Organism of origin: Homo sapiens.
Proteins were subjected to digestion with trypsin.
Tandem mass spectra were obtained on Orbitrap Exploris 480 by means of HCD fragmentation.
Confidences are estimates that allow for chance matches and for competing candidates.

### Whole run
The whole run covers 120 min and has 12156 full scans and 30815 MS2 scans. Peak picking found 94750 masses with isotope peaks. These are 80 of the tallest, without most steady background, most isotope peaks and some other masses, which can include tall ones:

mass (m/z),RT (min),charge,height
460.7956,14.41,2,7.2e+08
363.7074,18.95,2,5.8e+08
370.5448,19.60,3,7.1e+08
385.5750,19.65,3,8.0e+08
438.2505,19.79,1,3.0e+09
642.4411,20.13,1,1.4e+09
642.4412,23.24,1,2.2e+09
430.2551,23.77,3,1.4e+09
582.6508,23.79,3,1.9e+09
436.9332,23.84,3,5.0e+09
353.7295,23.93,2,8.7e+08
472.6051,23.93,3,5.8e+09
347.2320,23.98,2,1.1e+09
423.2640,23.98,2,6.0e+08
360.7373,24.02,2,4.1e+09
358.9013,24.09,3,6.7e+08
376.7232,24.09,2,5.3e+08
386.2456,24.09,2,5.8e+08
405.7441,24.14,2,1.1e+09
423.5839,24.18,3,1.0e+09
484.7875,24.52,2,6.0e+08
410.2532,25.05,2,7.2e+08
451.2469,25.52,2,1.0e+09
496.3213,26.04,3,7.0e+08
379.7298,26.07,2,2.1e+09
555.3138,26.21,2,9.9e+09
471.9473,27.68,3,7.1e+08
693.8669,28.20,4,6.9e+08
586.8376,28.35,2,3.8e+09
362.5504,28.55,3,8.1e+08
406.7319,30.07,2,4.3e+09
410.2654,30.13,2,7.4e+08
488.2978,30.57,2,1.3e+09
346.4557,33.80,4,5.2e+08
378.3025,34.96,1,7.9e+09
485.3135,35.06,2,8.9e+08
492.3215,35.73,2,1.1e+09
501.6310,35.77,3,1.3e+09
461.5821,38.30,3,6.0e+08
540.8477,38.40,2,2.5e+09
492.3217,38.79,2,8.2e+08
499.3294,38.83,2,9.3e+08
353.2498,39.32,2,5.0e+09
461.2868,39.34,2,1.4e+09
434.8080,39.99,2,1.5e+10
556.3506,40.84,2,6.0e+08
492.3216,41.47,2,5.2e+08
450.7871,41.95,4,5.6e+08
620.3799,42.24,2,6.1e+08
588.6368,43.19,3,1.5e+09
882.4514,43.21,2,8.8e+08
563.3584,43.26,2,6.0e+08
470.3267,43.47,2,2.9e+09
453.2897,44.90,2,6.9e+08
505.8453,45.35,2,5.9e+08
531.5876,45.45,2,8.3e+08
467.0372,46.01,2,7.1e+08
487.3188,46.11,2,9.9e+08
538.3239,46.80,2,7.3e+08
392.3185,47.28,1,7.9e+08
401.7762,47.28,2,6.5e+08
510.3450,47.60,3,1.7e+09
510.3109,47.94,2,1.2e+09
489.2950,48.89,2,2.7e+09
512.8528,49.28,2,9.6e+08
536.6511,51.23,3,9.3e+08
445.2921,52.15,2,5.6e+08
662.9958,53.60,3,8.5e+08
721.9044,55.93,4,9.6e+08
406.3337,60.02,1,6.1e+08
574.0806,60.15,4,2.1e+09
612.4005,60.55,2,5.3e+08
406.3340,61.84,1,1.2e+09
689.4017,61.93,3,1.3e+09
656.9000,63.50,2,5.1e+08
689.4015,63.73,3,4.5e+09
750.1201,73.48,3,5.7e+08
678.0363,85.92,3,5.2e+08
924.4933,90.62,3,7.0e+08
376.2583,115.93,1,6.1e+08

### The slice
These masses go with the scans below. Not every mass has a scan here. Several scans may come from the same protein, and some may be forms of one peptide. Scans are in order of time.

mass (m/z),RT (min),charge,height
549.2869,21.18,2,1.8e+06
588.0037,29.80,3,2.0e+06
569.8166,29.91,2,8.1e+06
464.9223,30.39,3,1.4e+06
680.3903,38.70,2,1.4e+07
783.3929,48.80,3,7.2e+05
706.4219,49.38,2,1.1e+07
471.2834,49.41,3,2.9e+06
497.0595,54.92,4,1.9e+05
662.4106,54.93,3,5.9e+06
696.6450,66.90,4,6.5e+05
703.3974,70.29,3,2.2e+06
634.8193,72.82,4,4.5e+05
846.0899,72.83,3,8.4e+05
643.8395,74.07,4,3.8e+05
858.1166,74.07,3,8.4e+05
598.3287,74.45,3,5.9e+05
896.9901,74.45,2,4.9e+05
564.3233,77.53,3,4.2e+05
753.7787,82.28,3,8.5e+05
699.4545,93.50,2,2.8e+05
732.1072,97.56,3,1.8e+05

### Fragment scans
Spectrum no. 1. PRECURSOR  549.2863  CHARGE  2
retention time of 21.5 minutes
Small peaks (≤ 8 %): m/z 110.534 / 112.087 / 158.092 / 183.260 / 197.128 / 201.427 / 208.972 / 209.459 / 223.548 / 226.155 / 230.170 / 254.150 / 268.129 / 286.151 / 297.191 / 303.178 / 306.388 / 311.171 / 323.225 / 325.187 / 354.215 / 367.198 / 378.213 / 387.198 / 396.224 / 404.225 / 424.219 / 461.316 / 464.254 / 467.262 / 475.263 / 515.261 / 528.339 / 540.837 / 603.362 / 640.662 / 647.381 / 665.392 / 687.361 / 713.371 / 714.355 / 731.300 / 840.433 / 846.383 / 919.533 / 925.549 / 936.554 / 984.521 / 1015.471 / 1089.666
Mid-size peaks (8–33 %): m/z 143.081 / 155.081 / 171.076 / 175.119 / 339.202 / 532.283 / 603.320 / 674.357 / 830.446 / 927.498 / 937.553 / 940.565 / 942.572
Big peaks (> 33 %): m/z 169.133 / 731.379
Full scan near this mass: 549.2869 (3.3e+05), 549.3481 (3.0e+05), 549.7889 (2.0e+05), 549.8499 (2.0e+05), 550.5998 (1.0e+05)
Peak identities: nothing assigned
Top hit: unassigned

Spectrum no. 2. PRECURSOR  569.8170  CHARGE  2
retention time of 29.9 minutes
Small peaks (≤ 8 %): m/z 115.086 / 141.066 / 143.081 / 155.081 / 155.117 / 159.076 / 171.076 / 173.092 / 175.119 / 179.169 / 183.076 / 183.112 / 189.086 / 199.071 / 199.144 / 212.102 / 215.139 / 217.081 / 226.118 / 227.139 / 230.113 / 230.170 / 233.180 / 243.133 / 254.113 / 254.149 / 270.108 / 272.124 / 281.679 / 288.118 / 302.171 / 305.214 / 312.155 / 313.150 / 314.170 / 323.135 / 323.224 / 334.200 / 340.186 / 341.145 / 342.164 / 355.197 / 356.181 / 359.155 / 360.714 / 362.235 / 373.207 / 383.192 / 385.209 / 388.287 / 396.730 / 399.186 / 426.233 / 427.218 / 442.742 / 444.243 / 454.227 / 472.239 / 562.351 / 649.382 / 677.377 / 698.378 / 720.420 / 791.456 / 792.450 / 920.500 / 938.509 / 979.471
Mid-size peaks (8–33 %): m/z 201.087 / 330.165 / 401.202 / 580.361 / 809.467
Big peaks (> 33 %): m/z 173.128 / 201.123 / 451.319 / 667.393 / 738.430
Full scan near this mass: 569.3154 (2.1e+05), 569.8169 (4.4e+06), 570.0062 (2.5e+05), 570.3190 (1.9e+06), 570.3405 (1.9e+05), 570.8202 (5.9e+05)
Peak identities: {"115.09": "int AA-CO", "141.07": "int AS-H2O", "143.08": "int AA", "159.08": "int AS", "173.09": "int EA-CO", "173.13": "a2", "183.08": "int EA-H2O", "183.11": "b2-H2O", "189.09": "int SE-CO", "199.07": "int SE-H2O", "201.09": "int EA", "201.12": "b2", "212.10": "int AAS-H2O", "215.14": "int LE-CO", "217.08": "int SE", "230.11": "int AAS", "243.13": "int LE", "254.11": "int EAA-H2O", "270.11": "int ASE-H2O", "272.12": "int EAA", "288.12": "int ASE", "302.17": "a3", "305.21": "whole tag", "312.16": "b3-H2O", "314.17": "int LEA", "330.17": "b3", "359.16": "int EAAS", "360.71": "y4-H2O²⁺", "373.21": "a4", "383.19": "b4-H2O", "385.21": "int LEAA", "401.20": "b4", "444.24": "a5", "451.32": "y1", "454.23": "b5-H2O", "472.24": "b5", "562.35": "y2-H2O", "580.36": "y2", "649.38": "y3-H2O", "667.39": "y3", "720.42": "y4-H2O", "738.43": "y4", "791.46": "y5-H2O", "809.47": "y5", "920.50": "y6-H2O", "938.51": "y6"}
Top hit: SLEAASEK(+304.21)
Confidence: high

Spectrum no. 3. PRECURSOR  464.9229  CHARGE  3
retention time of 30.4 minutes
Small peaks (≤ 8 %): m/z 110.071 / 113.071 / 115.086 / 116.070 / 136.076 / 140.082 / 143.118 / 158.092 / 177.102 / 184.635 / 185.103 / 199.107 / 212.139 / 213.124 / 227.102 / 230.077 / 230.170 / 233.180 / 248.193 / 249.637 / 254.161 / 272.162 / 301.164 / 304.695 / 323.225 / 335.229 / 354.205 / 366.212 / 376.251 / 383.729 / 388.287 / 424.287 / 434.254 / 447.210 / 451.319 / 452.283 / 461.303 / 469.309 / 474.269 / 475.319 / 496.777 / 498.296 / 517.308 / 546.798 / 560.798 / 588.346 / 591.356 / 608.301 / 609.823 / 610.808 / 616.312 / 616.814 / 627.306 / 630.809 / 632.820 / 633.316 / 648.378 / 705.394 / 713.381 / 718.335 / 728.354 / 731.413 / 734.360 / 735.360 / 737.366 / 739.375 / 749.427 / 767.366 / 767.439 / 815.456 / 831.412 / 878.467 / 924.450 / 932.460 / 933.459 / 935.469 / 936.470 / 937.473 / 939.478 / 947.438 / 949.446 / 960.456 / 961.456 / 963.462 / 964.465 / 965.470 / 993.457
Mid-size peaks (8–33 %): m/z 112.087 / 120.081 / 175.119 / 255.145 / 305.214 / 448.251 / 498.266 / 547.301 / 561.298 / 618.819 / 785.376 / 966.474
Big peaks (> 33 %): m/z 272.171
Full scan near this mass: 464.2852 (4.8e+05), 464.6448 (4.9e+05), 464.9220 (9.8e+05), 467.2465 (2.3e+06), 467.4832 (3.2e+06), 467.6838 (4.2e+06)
Peak identities: {"112.09": "immonium R-NH3", "120.08": "immonium F", "158.09": "y1-NH3", "175.12": "y1", "199.11": "int EP-CO", "227.10": "int EP", "249.64": "y4²⁺", "254.16": "y2-H2O", "255.15": "y2-NH3", "272.17": "y2", "304.70": "b2²⁺", "305.21": "whole tag", "383.73": "b4²⁺", "424.29": "a1", "448.25": "b5²⁺", "452.28": "b1", "496.78": "b6²⁺", "498.27": "y4", "561.30": "b7²⁺", "591.36": "b2-NH3", "609.82": "b8²⁺", "627.31": "y5", "648.38": "b3-NH3", "728.35": "y6", "749.43": "b4-NH3", "767.37": "y7-H2O", "785.38": "y7", "878.47": "b5-NH3", "924.45": "y8-NH3"}
Top hit: (+304.21)-FRGTEPEPR
Confidence: high

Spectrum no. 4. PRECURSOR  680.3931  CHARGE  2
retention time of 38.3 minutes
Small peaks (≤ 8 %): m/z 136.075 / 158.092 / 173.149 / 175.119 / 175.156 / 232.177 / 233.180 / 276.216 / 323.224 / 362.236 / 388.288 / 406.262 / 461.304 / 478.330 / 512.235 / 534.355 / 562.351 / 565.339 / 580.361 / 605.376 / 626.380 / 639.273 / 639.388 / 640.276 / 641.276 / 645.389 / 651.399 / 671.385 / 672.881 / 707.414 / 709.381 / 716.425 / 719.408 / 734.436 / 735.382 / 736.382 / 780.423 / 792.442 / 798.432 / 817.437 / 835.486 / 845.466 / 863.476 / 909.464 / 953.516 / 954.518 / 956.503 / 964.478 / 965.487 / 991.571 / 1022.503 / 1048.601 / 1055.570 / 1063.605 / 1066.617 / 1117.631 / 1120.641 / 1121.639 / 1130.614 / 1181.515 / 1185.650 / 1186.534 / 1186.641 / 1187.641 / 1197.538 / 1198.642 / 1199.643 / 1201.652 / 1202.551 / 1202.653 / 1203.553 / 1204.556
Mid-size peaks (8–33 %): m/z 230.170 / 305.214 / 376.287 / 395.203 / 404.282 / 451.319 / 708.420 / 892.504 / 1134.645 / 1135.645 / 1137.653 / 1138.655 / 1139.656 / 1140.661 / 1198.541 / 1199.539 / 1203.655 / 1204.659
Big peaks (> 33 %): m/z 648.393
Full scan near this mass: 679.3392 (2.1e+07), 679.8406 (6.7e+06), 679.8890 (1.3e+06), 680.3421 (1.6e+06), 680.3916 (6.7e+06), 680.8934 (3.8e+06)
Peak identities: {"305.21": "whole tag", "376.29": "a1", "404.28": "b1", "451.32": "y1", "461.30": "b2", "534.36": "a3", "562.35": "b3", "580.36": "y2", "645.39": "b4-CH4SO", "648.39": "precursor-CH4SO²⁺", "651.40": "y3", "671.39": "precursor-H2O²⁺", "709.38": "b4", "716.43": "b5-CH4SO", "734.44": "y4-CH4SO", "780.42": "b5", "798.43": "y4", "835.49": "y5-CH4SO", "845.47": "b6-CH4SO", "892.50": "y6-CH4SO", "909.46": "b6", "956.50": "y6"}
Top hit: (+304.21)-VGTM(+15.99)AEK(+304.21)
Confidence: high

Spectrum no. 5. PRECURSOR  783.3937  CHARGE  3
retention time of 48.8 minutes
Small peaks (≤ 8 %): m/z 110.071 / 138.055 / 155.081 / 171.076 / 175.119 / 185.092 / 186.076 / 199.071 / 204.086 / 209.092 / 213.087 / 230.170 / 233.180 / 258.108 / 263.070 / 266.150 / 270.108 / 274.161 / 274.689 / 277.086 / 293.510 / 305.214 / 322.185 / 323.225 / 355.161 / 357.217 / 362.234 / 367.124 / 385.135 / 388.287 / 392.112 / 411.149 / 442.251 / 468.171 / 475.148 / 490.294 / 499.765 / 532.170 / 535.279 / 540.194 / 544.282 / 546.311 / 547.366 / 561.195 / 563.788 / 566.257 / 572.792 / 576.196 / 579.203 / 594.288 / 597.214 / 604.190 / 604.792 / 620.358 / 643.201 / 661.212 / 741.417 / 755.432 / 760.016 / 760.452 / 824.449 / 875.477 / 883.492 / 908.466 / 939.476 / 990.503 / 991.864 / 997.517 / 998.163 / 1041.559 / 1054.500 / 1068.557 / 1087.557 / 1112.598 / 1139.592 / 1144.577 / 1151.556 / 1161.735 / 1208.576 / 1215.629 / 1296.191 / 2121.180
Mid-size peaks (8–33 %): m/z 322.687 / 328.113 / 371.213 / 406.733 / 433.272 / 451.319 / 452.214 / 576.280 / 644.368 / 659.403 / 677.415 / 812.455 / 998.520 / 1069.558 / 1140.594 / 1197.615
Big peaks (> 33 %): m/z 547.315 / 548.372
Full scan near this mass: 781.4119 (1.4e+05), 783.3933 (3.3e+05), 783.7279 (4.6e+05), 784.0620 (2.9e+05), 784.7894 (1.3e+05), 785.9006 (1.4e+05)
Peak identities: {"155.08": "int GP", "185.09": "int PD-CO", "213.09": "int PD", "258.11": "int AAD", "263.07": "int DM(+15.99)", "266.15": "int PPA", "270.11": "int GPD", "274.69": "y2²⁺", "277.09": "int M(+15.99)E", "305.21": "whole tag", "328.11": "int PDD", "355.16": "int PAAD", "385.14": "int GPDD", "392.11": "int DM(+15.99)E", "433.27": "b1", "451.32": "y1", "452.21": "int PPAAD", "475.15": "int PDDM(+15.99)", "490.29": "b2", "544.28": "y7-CH4SO²⁺", "547.32": "b3", "548.37": "y2", "572.79": "y8-CH4SO²⁺", "576.28": "y7²⁺", "604.19": "int PDDM(+15.99)E", "604.79": "y8²⁺", "644.37": "b4", "659.40": "y3-H2O", "677.42": "y3", "741.42": "b5", "760.45": "y4-CH4SO", "812.46": "b6", "824.45": "y4", "875.48": "y5-CH4SO", "883.49": "b7", "939.48": "y5", "990.50": "y6-CH4SO", "998.52": "b8", "1041.56": "a9", "1054.50": "y6", "1069.56": "b9", "1087.56": "y7-CH4SO", "1112.60": "a10", "1140.59": "b10", "1144.58": "y8-CH4SO", "1151.56": "y7", "1197.62": "b11", "1208.58": "y8"}
Top hit: (+304.21)-QGGPPAADAAGPDDM(+15.99)EPK(+304.21)
Confidence: high

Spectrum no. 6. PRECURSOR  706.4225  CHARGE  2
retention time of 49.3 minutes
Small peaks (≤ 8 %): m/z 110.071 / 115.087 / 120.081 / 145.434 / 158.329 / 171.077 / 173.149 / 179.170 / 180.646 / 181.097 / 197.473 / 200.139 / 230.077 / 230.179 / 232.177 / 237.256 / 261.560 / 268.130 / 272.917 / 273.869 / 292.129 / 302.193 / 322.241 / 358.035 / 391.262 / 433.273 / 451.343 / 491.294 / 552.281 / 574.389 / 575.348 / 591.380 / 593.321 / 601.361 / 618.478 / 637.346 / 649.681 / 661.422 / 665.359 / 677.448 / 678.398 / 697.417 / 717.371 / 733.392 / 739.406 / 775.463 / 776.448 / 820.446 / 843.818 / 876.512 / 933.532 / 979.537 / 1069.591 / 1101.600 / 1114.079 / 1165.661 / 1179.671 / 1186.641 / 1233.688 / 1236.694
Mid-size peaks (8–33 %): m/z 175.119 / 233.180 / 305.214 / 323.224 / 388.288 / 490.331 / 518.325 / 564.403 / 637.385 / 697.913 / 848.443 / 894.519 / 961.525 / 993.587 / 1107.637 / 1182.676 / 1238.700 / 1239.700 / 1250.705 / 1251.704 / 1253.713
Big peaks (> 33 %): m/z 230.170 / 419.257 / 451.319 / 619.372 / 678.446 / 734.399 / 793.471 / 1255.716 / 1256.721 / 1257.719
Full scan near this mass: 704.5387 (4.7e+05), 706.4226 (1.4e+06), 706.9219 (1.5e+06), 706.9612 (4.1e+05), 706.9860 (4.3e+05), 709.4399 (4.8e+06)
Peak identities: {"230.08": "int N(+0.98)N", "305.21": "whole tag", "391.26": "a1", "419.26": "b1", "451.32": "y1", "490.33": "a2", "518.33": "b2", "564.40": "y2", "591.38": "a3", "601.36": "b3-H2O", "619.37": "b3", "661.42": "y3-NH3", "678.45": "y3", "697.42": "precursor-H2O²⁺", "697.91": "precursor-NH3²⁺", "717.37": "b4-NH3", "734.40": "b4", "775.46": "y4-H2O", "776.45": "y4-NH3", "793.47": "y4", "820.45": "a5", "848.44": "b5", "876.51": "y5-H2O", "894.52": "y5", "933.53": "a6", "961.53": "b6", "993.59": "y6"}
Top hit: (+304.21)-NVTN(+0.98)NLK(+304.21)
Confidence: high

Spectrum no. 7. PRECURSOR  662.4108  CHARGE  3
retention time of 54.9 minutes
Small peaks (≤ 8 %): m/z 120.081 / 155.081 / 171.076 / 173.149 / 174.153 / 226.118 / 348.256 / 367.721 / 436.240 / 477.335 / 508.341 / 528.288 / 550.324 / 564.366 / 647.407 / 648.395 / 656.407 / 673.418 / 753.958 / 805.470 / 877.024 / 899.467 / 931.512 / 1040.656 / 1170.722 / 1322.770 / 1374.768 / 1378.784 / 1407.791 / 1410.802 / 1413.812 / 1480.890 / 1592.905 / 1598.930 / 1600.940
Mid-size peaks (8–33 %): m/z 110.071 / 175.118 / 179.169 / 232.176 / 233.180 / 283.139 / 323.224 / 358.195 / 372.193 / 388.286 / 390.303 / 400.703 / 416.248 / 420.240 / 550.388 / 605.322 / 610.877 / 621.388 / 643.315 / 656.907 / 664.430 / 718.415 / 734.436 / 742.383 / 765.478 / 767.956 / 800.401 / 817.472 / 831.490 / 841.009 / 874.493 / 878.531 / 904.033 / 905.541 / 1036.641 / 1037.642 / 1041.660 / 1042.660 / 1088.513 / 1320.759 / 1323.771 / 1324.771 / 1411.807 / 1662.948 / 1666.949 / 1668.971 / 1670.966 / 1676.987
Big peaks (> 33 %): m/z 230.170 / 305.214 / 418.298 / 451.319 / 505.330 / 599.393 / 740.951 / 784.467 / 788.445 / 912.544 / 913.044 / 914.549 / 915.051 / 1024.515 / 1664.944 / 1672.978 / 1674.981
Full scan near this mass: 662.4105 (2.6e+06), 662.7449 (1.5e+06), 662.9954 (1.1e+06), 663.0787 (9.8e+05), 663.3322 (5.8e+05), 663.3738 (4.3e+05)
Peak identities: {"305.21": "whole tag", "390.30": "a1", "418.30": "b1", "451.32": "y1", "477.34": "a2", "505.33": "b2", "550.39": "y2", "599.39": "y5²⁺", "610.88": "b6²⁺", "647.41": "y3-NH3", "648.40": "y6-NH3²⁺", "656.41": "precursor-H2O³⁺", "656.91": "y6²⁺", "664.43": "y3", "673.42": "b4", "718.42": "b8²⁺", "740.95": "y8²⁺", "765.48": "y4", "767.96": "b9²⁺", "784.47": "y9²⁺", "788.45": "b5", "817.47": "int PADK(+304.21)T", "931.51": "int PADK(+304.21)TN", "1480.89": "y8"}
Top hit: (+304.21)-LSPADK(+304.21)TNVK(+304.21)
Confidence: high

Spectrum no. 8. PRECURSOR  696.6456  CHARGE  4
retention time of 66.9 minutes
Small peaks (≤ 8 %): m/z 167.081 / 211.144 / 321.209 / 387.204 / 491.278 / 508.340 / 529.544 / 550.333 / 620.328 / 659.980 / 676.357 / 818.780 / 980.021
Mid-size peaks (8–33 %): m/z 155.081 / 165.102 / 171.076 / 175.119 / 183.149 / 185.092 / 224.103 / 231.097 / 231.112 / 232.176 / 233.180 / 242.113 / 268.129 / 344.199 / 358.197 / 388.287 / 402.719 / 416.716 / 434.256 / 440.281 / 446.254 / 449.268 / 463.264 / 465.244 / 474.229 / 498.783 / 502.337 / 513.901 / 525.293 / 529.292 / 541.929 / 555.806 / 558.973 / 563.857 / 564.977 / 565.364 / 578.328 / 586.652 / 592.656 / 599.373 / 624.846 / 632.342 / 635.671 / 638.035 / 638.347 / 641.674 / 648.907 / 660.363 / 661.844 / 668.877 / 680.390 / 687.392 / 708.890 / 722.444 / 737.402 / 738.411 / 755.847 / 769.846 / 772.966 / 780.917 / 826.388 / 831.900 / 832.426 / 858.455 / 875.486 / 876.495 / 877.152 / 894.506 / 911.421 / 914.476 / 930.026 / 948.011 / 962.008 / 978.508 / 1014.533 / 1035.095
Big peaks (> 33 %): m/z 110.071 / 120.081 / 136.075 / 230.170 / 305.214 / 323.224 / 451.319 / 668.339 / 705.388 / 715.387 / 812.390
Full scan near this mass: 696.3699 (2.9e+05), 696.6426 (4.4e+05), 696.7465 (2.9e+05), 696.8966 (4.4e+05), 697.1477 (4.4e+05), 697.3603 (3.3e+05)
Peak identities: nothing assigned
Top hit: no confident match

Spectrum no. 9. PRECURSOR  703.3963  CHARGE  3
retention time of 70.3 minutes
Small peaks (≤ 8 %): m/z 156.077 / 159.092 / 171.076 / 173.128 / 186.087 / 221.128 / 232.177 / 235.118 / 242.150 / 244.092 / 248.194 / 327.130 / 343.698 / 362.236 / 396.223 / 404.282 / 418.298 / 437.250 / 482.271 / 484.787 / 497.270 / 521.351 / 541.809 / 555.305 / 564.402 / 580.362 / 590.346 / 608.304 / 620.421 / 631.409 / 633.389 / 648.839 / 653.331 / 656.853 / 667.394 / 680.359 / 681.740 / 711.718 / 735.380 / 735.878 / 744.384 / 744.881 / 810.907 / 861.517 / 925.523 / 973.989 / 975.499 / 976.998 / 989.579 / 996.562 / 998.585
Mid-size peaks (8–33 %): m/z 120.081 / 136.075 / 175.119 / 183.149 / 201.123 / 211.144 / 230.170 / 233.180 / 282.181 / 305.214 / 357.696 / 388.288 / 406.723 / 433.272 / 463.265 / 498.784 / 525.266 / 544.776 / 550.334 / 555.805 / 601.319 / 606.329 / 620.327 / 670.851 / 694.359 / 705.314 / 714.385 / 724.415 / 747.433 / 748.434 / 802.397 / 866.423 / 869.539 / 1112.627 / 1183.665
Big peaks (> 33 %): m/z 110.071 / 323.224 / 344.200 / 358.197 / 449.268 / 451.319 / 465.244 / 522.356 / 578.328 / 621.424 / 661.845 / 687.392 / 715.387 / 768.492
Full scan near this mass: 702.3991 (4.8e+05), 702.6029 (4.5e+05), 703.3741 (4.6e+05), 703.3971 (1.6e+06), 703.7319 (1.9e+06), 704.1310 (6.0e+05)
Peak identities: {"110.07": "immonium H", "120.08": "immonium F", "183.15": "int PL-CO", "186.09": "int AN", "211.14": "int PL", "235.12": "int HP", "244.09": "int NE", "282.18": "int PLA", "305.21": "whole tag", "358.20": "b3²⁺", "396.22": "int PLAN", "406.72": "b4²⁺", "437.25": "a1", "451.32": "y1", "463.27": "b5²⁺", "465.24": "b1", "498.78": "b6²⁺", "522.36": "y2", "525.27": "int PLANE", "550.33": "a2", "555.81": "b7²⁺", "578.33": "b2", "620.33": "b8²⁺", "621.42": "y3", "661.85": "b9-H2O²⁺", "670.85": "b9²⁺", "687.39": "a3", "715.39": "b3", "735.38": "b10-H2O²⁺", "735.88": "b10-NH3²⁺", "744.38": "b10²⁺", "744.88": "b10²⁺+i", "768.49": "y4", "869.54": "y5", "925.52": "b5", "996.56": "b6", "998.59": "y6", "1112.63": "y7", "1183.67": "y8"}
Top hit: (+304.21)-C(+57.02)LHPLANETFVAK(+304.21)
Confidence: high

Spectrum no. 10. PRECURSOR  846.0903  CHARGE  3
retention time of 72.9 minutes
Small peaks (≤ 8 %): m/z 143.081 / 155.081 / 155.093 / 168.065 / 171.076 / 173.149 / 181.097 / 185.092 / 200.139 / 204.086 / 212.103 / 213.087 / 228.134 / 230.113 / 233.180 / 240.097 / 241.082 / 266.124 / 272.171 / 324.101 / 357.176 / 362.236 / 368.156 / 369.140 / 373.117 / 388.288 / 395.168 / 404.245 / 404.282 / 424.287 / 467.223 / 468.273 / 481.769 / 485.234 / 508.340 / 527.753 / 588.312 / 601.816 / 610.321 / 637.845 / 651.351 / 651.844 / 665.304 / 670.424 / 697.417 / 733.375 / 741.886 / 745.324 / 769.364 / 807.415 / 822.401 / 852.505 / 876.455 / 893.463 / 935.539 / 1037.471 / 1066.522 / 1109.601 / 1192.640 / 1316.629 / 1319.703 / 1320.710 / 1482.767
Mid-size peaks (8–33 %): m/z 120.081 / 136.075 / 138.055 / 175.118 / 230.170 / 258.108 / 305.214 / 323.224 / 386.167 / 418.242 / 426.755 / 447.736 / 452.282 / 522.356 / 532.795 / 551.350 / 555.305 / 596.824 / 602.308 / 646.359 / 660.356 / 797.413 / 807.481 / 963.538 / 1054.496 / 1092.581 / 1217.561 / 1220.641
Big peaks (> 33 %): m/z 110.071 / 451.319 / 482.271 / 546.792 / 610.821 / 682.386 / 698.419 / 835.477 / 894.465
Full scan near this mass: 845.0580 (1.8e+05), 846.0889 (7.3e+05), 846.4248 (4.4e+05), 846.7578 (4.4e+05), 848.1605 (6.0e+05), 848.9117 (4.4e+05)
Peak identities: {"110.07": "immonium H", "120.08": "immonium F", "136.08": "immonium Y", "185.09": "int PD-CO", "200.14": "int QV-CO", "213.09": "int PD", "228.13": "int QV", "230.11": "int QE-CO", "240.10": "int QE-H2O", "258.11": "int QE", "266.12": "int HQ", "305.21": "whole tag", "324.10": "int YC(+57.02)", "357.18": "int EQV", "368.16": "int QEQ-H2O", "373.12": "int C(+57.02)PD", "386.17": "int QEQ", "395.17": "int HQE", "418.24": "b4²⁺", "424.29": "a1", "447.74": "y5²⁺", "451.32": "y1", "452.28": "b1", "482.27": "b5²⁺", "485.23": "int QEQV", "522.36": "y2", "527.75": "y6²⁺", "546.79": "b6²⁺", "551.35": "b2", "601.82": "b7-H2O²⁺", "602.31": "b7-NH3²⁺", "610.82": "b7²⁺", "651.35": "b8-H2O²⁺", "651.84": "b8-NH3²⁺", "660.36": "b8²⁺", "670.42": "a3", "682.39": "y3", "698.42": "b3", "733.38": "b9-NH3²⁺", "741.89": "b9²⁺", "797.41": "y4", "807.48": "a4", "835.48": "b4", "876.46": "y5-H2O", "894.47": "y5", "935.54": "a5", "963.54": "b5", "1037.47": "y6-NH3", "1054.50": "y6", "1092.58": "b6", "1192.64": "a7", "1217.56": "y7", "1220.64": "b7", "1316.63": "y8", "1319.70": "b8", "1320.71": "b8+i", "1482.77": "b9"}
Top hit: (+304.21)-FVFHQEQVYC(+57.02)PDC(+57.02)AK(+304.21)
Confidence: high

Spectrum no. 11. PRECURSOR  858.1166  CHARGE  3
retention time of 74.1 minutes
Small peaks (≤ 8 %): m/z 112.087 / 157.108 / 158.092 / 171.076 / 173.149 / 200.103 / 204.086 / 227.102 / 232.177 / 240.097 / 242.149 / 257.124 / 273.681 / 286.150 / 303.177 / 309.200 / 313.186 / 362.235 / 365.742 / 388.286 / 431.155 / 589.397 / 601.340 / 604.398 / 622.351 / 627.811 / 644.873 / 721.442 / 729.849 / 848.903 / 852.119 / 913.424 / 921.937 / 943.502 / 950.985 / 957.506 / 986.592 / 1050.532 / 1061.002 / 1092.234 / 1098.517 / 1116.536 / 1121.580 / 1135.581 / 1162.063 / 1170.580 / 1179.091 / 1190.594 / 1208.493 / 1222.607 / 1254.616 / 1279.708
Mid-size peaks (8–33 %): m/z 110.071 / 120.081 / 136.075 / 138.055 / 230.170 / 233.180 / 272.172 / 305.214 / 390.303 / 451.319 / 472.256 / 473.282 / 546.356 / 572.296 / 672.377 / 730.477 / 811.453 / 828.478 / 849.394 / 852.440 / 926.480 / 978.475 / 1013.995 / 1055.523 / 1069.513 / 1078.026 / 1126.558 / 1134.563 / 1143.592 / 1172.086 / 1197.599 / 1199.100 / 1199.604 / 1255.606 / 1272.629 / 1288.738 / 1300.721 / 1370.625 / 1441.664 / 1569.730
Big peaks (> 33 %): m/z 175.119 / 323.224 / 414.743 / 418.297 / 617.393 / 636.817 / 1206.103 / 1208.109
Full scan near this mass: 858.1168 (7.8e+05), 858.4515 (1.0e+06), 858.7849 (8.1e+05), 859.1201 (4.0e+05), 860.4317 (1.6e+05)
Peak identities: {"112.09": "immonium R-NH3", "157.11": "y1-H2O", "158.09": "y1-NH3", "175.12": "y1", "200.10": "int QA", "242.15": "int LQ", "257.12": "int QQ", "286.15": "y2-NH3", "303.18": "y2", "305.21": "whole tag", "313.19": "int QAL", "390.30": "a1", "414.74": "y7²⁺", "418.30": "b1", "472.26": "y8²⁺", "473.28": "y4", "546.36": "b2", "572.30": "y10²⁺", "589.40": "a3", "601.34": "y5", "617.39": "b3", "627.81": "y11-H2O²⁺", "636.82": "y11²⁺", "672.38": "y6", "729.85": "y13²⁺", "730.48": "b4", "811.45": "y7-NH3", "828.48": "y7", "848.90": "y15-H2O²⁺", "849.39": "y15-NH3²⁺", "852.12": "precursor-H2O³⁺", "852.44": "precursor-NH3³⁺", "913.42": "y16-NH3²⁺", "921.94": "y16²⁺", "926.48": "y8-NH3", "943.50": "y8", "950.99": "b14²⁺", "978.48": "y17²⁺", "986.59": "b6", "1014.00": "y18²⁺", "1050.53": "b16²⁺", "1055.52": "y9-NH3", "1069.51": "y19-NH3²⁺", "1078.03": "y19²⁺", "1126.56": "y10-NH3", "1135.58": "b18²⁺", "1143.59": "y10", "1199.60": "b19²⁺", "1254.62": "y11-H2O", "1255.61": "y11-NH3", "1272.63": "y11", "1300.72": "b9", "1370.63": "y12-NH3", "1441.66": "y13-NH3", "1569.73": "y14-NH3"}
Top hit: (+304.21)-IQALQQQADEAEDRAQGLQR
Confidence: high

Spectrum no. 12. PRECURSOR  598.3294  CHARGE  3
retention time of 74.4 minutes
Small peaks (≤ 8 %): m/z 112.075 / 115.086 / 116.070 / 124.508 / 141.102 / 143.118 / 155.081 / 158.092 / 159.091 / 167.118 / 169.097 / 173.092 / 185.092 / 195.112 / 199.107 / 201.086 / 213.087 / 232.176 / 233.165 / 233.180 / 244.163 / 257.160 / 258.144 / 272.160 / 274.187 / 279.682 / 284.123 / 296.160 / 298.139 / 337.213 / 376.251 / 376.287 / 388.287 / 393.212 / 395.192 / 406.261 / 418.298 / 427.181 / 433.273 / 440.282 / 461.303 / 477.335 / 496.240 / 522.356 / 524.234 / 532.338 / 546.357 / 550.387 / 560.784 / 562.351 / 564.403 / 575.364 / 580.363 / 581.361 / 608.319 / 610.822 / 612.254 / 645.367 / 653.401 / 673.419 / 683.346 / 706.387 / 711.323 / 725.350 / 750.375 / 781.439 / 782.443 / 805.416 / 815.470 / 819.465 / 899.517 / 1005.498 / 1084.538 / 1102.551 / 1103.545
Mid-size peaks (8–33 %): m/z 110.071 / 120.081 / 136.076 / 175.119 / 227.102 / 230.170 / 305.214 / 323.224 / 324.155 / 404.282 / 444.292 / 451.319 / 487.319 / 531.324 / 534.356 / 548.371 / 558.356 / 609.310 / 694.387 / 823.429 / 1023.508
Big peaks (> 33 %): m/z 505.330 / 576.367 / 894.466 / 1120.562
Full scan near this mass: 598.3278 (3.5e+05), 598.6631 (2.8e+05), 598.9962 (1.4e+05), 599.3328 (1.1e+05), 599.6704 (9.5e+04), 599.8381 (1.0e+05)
Peak identities: {"136.08": "immonium Y", "141.10": "int AP-CO", "155.08": "int TA-H2O", "158.09": "y1-NH3", "167.12": "int PP-CO", "169.10": "int AP", "173.09": "int TA", "175.12": "y1", "195.11": "int PP", "199.11": "int PE-CO", "201.09": "int EA", "227.10": "int PE", "257.16": "y2-NH3", "258.14": "int SGL", "274.19": "y2", "298.14": "int PEA", "305.21": "whole tag", "324.16": "int PPE", "376.29": "a1", "395.19": "int APPE", "404.28": "b1", "427.18": "int PEAE", "444.29": "y4", "477.34": "a2", "487.32": "b2-H2O", "505.33": "b2", "524.23": "int PPEAE", "531.32": "y5", "548.37": "a3", "558.36": "b3-H2O", "560.78": "y10²⁺", "576.37": "b3", "609.31": "y11²⁺", "673.42": "b4", "694.39": "y6", "805.42": "y7-H2O", "823.43": "y7", "894.47": "y8", "899.52": "b6", "1005.50": "y9-H2O", "1023.51": "y9", "1102.55": "y10-H2O", "1103.55": "y10-H2O+i", "1120.56": "y10"}
Top hit: (+304.21)-VTAPPEAEYSGLVR
Confidence: high

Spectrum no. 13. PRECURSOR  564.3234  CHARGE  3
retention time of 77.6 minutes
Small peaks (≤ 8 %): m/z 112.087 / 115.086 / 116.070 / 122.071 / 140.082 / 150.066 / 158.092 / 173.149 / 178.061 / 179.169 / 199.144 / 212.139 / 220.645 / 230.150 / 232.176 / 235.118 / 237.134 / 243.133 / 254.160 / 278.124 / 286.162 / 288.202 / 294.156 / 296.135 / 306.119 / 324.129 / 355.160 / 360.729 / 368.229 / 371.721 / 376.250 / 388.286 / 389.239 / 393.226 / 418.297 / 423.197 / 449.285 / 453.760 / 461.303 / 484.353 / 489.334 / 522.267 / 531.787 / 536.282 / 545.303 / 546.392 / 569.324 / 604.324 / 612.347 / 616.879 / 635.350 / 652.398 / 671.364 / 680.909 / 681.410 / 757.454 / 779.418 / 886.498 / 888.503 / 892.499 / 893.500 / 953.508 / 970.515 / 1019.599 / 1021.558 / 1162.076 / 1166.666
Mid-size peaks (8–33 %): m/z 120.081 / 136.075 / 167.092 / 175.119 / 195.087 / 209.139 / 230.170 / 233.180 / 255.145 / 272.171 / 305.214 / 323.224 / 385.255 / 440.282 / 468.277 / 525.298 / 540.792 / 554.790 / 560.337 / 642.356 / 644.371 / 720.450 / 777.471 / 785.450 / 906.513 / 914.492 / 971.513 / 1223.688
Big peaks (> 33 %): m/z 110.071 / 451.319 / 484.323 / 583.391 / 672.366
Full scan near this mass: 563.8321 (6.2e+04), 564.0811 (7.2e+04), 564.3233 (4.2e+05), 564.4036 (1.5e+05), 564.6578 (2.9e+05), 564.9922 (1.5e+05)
Peak identities: {"110.07": "immonium H", "112.09": "immonium R-NH3", "120.08": "immonium F", "136.08": "immonium Y", "158.09": "y1-NH3", "167.09": "int GH-CO", "175.12": "y1", "195.09": "int GH", "199.14": "int VV", "209.14": "int HV-CO", "237.13": "int HV", "243.13": "int IE", "254.16": "y2-H2O", "255.15": "y2-NH3", "272.17": "y2", "294.16": "int GHV", "305.21": "whole tag", "306.12": "int EGH-H2O", "324.13": "int EGH", "360.73": "y6²⁺", "368.23": "y3-NH3", "385.26": "y3", "389.24": "y7²⁺", "393.23": "int GHVV", "423.20": "int EGHV", "440.28": "a1", "449.29": "int HVVI", "453.76": "y8²⁺", "468.28": "b1", "484.32": "y4", "525.30": "b2", "554.79": "b7²⁺", "583.39": "y5", "604.32": "b8²⁺", "612.35": "y11²⁺", "644.37": "a3", "672.37": "b3", "720.45": "y6", "757.45": "a4", "777.47": "y7", "785.45": "b4", "886.50": "a5", "888.50": "y8-H2O", "906.51": "y8", "914.49": "b5", "953.51": "b6-H2O", "971.51": "b6", "1019.60": "y9", "1166.67": "y10", "1223.69": "y11"}
Top hit: (+304.21)-YGFIEGHVVIPR
Confidence: high

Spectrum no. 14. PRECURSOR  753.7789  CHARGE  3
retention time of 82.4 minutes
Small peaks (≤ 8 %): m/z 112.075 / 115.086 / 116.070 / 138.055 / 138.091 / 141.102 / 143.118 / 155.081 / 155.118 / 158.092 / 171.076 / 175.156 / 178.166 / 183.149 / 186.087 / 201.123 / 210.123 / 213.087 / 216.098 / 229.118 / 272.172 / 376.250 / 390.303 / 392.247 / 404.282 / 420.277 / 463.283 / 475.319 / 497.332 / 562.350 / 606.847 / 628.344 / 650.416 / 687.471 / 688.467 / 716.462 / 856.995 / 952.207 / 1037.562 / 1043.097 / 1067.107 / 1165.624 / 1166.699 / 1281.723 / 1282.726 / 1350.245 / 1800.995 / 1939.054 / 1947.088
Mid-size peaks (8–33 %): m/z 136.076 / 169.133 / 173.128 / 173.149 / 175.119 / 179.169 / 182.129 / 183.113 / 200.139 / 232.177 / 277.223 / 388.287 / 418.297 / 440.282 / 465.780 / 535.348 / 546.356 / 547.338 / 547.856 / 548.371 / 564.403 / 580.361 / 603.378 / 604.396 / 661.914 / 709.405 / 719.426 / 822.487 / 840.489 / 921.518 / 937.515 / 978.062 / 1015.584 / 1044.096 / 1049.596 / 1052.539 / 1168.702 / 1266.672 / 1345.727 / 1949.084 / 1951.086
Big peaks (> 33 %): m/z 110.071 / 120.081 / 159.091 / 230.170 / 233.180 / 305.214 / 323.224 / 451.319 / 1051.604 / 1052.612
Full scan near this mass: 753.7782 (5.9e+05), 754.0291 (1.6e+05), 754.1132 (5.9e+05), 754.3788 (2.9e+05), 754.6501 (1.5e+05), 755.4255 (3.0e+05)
Peak identities: {"305.21": "whole tag", "390.30": "a1", "418.30": "b1", "451.32": "y1", "497.33": "b3²⁺", "547.86": "b4²⁺", "562.35": "y2-H2O", "580.36": "y2", "604.40": "b5²⁺", "661.91": "b6²⁺", "709.41": "y3", "719.43": "b7²⁺", "822.49": "y4", "840.49": "b9²⁺", "921.52": "y10²⁺", "937.52": "y5", "1052.54": "y6", "1165.62": "y7", "1266.67": "y8"}
Top hit: (+304.21)-LE(+14.02)K(+304.21)TIDDLEEK(+304.21)
Confidence: fairly high

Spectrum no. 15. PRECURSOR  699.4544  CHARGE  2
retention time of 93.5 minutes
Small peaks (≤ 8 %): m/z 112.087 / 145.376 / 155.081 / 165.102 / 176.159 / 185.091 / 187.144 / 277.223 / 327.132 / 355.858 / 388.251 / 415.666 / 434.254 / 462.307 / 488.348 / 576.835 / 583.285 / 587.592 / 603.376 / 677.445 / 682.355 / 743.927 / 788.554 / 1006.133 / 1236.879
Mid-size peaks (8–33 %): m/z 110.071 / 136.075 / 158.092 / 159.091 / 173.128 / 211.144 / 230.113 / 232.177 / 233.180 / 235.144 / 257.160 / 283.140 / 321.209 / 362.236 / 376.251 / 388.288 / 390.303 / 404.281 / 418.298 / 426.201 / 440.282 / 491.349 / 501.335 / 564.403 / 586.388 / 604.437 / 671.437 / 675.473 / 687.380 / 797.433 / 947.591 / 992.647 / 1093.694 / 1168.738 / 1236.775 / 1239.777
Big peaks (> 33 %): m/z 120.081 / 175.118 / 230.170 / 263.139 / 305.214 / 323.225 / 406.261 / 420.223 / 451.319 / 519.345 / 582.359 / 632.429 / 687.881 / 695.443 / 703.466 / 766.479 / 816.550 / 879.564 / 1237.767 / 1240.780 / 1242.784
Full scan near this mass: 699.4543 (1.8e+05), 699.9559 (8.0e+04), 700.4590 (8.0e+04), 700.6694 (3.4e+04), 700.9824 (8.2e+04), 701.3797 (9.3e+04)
Peak identities: {"305.21": "whole tag", "406.26": "b1", "440.28": "y5²⁺", "451.32": "y1", "491.35": "a2", "501.34": "b2-H2O", "519.35": "b2", "582.36": "y2", "604.44": "a3", "632.43": "b3", "675.47": "a4", "695.44": "y3", "703.47": "b4", "766.48": "y4", "788.55": "a5", "816.55": "b5", "879.56": "y5", "947.59": "b6", "992.65": "y6"}
Top hit: (+304.21)-TILALMK(+304.21)
Confidence: high

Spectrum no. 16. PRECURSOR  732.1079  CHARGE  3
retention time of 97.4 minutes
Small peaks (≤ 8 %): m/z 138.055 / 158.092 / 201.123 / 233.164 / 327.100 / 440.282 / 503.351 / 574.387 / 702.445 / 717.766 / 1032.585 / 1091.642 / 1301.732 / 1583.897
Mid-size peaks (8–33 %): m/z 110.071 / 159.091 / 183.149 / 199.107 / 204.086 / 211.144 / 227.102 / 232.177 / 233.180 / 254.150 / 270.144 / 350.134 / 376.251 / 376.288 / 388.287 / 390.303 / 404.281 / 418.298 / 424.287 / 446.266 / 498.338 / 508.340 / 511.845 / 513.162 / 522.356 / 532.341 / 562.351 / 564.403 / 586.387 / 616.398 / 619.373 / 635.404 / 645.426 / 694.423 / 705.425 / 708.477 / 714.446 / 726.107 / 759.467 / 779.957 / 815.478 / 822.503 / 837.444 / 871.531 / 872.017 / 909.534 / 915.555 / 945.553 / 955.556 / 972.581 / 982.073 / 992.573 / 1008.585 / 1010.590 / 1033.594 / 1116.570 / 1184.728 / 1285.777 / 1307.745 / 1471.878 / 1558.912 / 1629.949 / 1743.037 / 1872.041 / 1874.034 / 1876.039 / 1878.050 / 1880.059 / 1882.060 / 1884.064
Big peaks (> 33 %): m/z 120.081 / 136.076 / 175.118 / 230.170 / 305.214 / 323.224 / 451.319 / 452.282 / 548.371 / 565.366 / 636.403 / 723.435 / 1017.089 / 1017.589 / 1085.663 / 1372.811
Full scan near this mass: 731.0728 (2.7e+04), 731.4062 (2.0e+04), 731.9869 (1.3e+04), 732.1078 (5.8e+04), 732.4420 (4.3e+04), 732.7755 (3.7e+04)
Peak identities: nothing assigned
Top hit: unidentified

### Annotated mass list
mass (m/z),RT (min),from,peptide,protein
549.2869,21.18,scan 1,not assigned,-
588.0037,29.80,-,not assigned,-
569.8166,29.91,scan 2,SLEAASEK(+304.21),TPM4
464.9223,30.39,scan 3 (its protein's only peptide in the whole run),(+304.21)-FRGTEPEPR,MPST (rests on one peptide)
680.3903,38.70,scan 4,(+304.21)-VGTM(+15.99)AEK(+304.21),FHL1 (or a close relative)
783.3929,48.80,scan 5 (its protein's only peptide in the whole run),(+304.21)-QGGPPAADAAGPDDM(+15.99)EPK(+304.21),SSPN (rests on one peptide)
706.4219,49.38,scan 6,(+304.21)-NVTN(+0.98)NLK(+304.21),TPM4 (or a close relative)
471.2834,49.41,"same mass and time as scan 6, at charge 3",(+304.21)-NVTN(+0.98)NLK(+304.21),TPM4 (or a close relative)
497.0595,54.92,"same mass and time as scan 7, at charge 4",(+304.21)-LSPADK(+304.21)TNVK(+304.21),HBA1 (or a close relative)
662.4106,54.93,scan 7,(+304.21)-LSPADK(+304.21)TNVK(+304.21),HBA1 (or a close relative)
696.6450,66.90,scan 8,not assigned,-
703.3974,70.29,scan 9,(+304.21)-C(+57.02)LHPLANETFVAK(+304.21),FHL1 (or a close relative)
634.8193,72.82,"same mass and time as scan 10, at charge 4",(+304.21)-FVFHQEQVYC(+57.02)PDC(+57.02)AK(+304.21),FHL1 (or a close relative)
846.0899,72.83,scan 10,(+304.21)-FVFHQEQVYC(+57.02)PDC(+57.02)AK(+304.21),FHL1 (or a close relative)
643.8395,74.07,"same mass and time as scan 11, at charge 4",(+304.21)-IQALQQQADEAEDRAQGLQR,TPM4
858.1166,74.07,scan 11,(+304.21)-IQALQQQADEAEDRAQGLQR,TPM4
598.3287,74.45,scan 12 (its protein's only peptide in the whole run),(+304.21)-VTAPPEAEYSGLVR,ITGA5 (rests on one peptide)
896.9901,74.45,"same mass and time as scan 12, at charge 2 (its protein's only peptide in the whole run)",(+304.21)-VTAPPEAEYSGLVR,ITGA5 (rests on one peptide)
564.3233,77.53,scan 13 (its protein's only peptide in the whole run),(+304.21)-YGFIEGHVVIPR,CD44 (rests on one peptide)
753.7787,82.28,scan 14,(+304.21)-LE(+14.02)K(+304.21)TIDDLEEK(+304.21),TPM4
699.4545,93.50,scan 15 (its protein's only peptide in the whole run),(+304.21)-TILALMK(+304.21),ANXA11 (rests on one peptide)
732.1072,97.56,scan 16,not assigned,-

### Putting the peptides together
- Scans 2, 6, 11 and 14: 4 peptides of Tropomyosin alpha-4 chain (TPM4, P67936). These scans cover residues 14-33, 163-177 and 213-223 of its 248 residues. 1 of the peptides could also come from a close relative.
- Scans 4, 9 and 10: 3 peptides of Isoform 4 of Four and a half LIM domains protein 1 (FHL1, Q13642-4). These scans cover residues 27-33, 100-112 and 293-307 of its 309 residues. Each could also come from a close relative.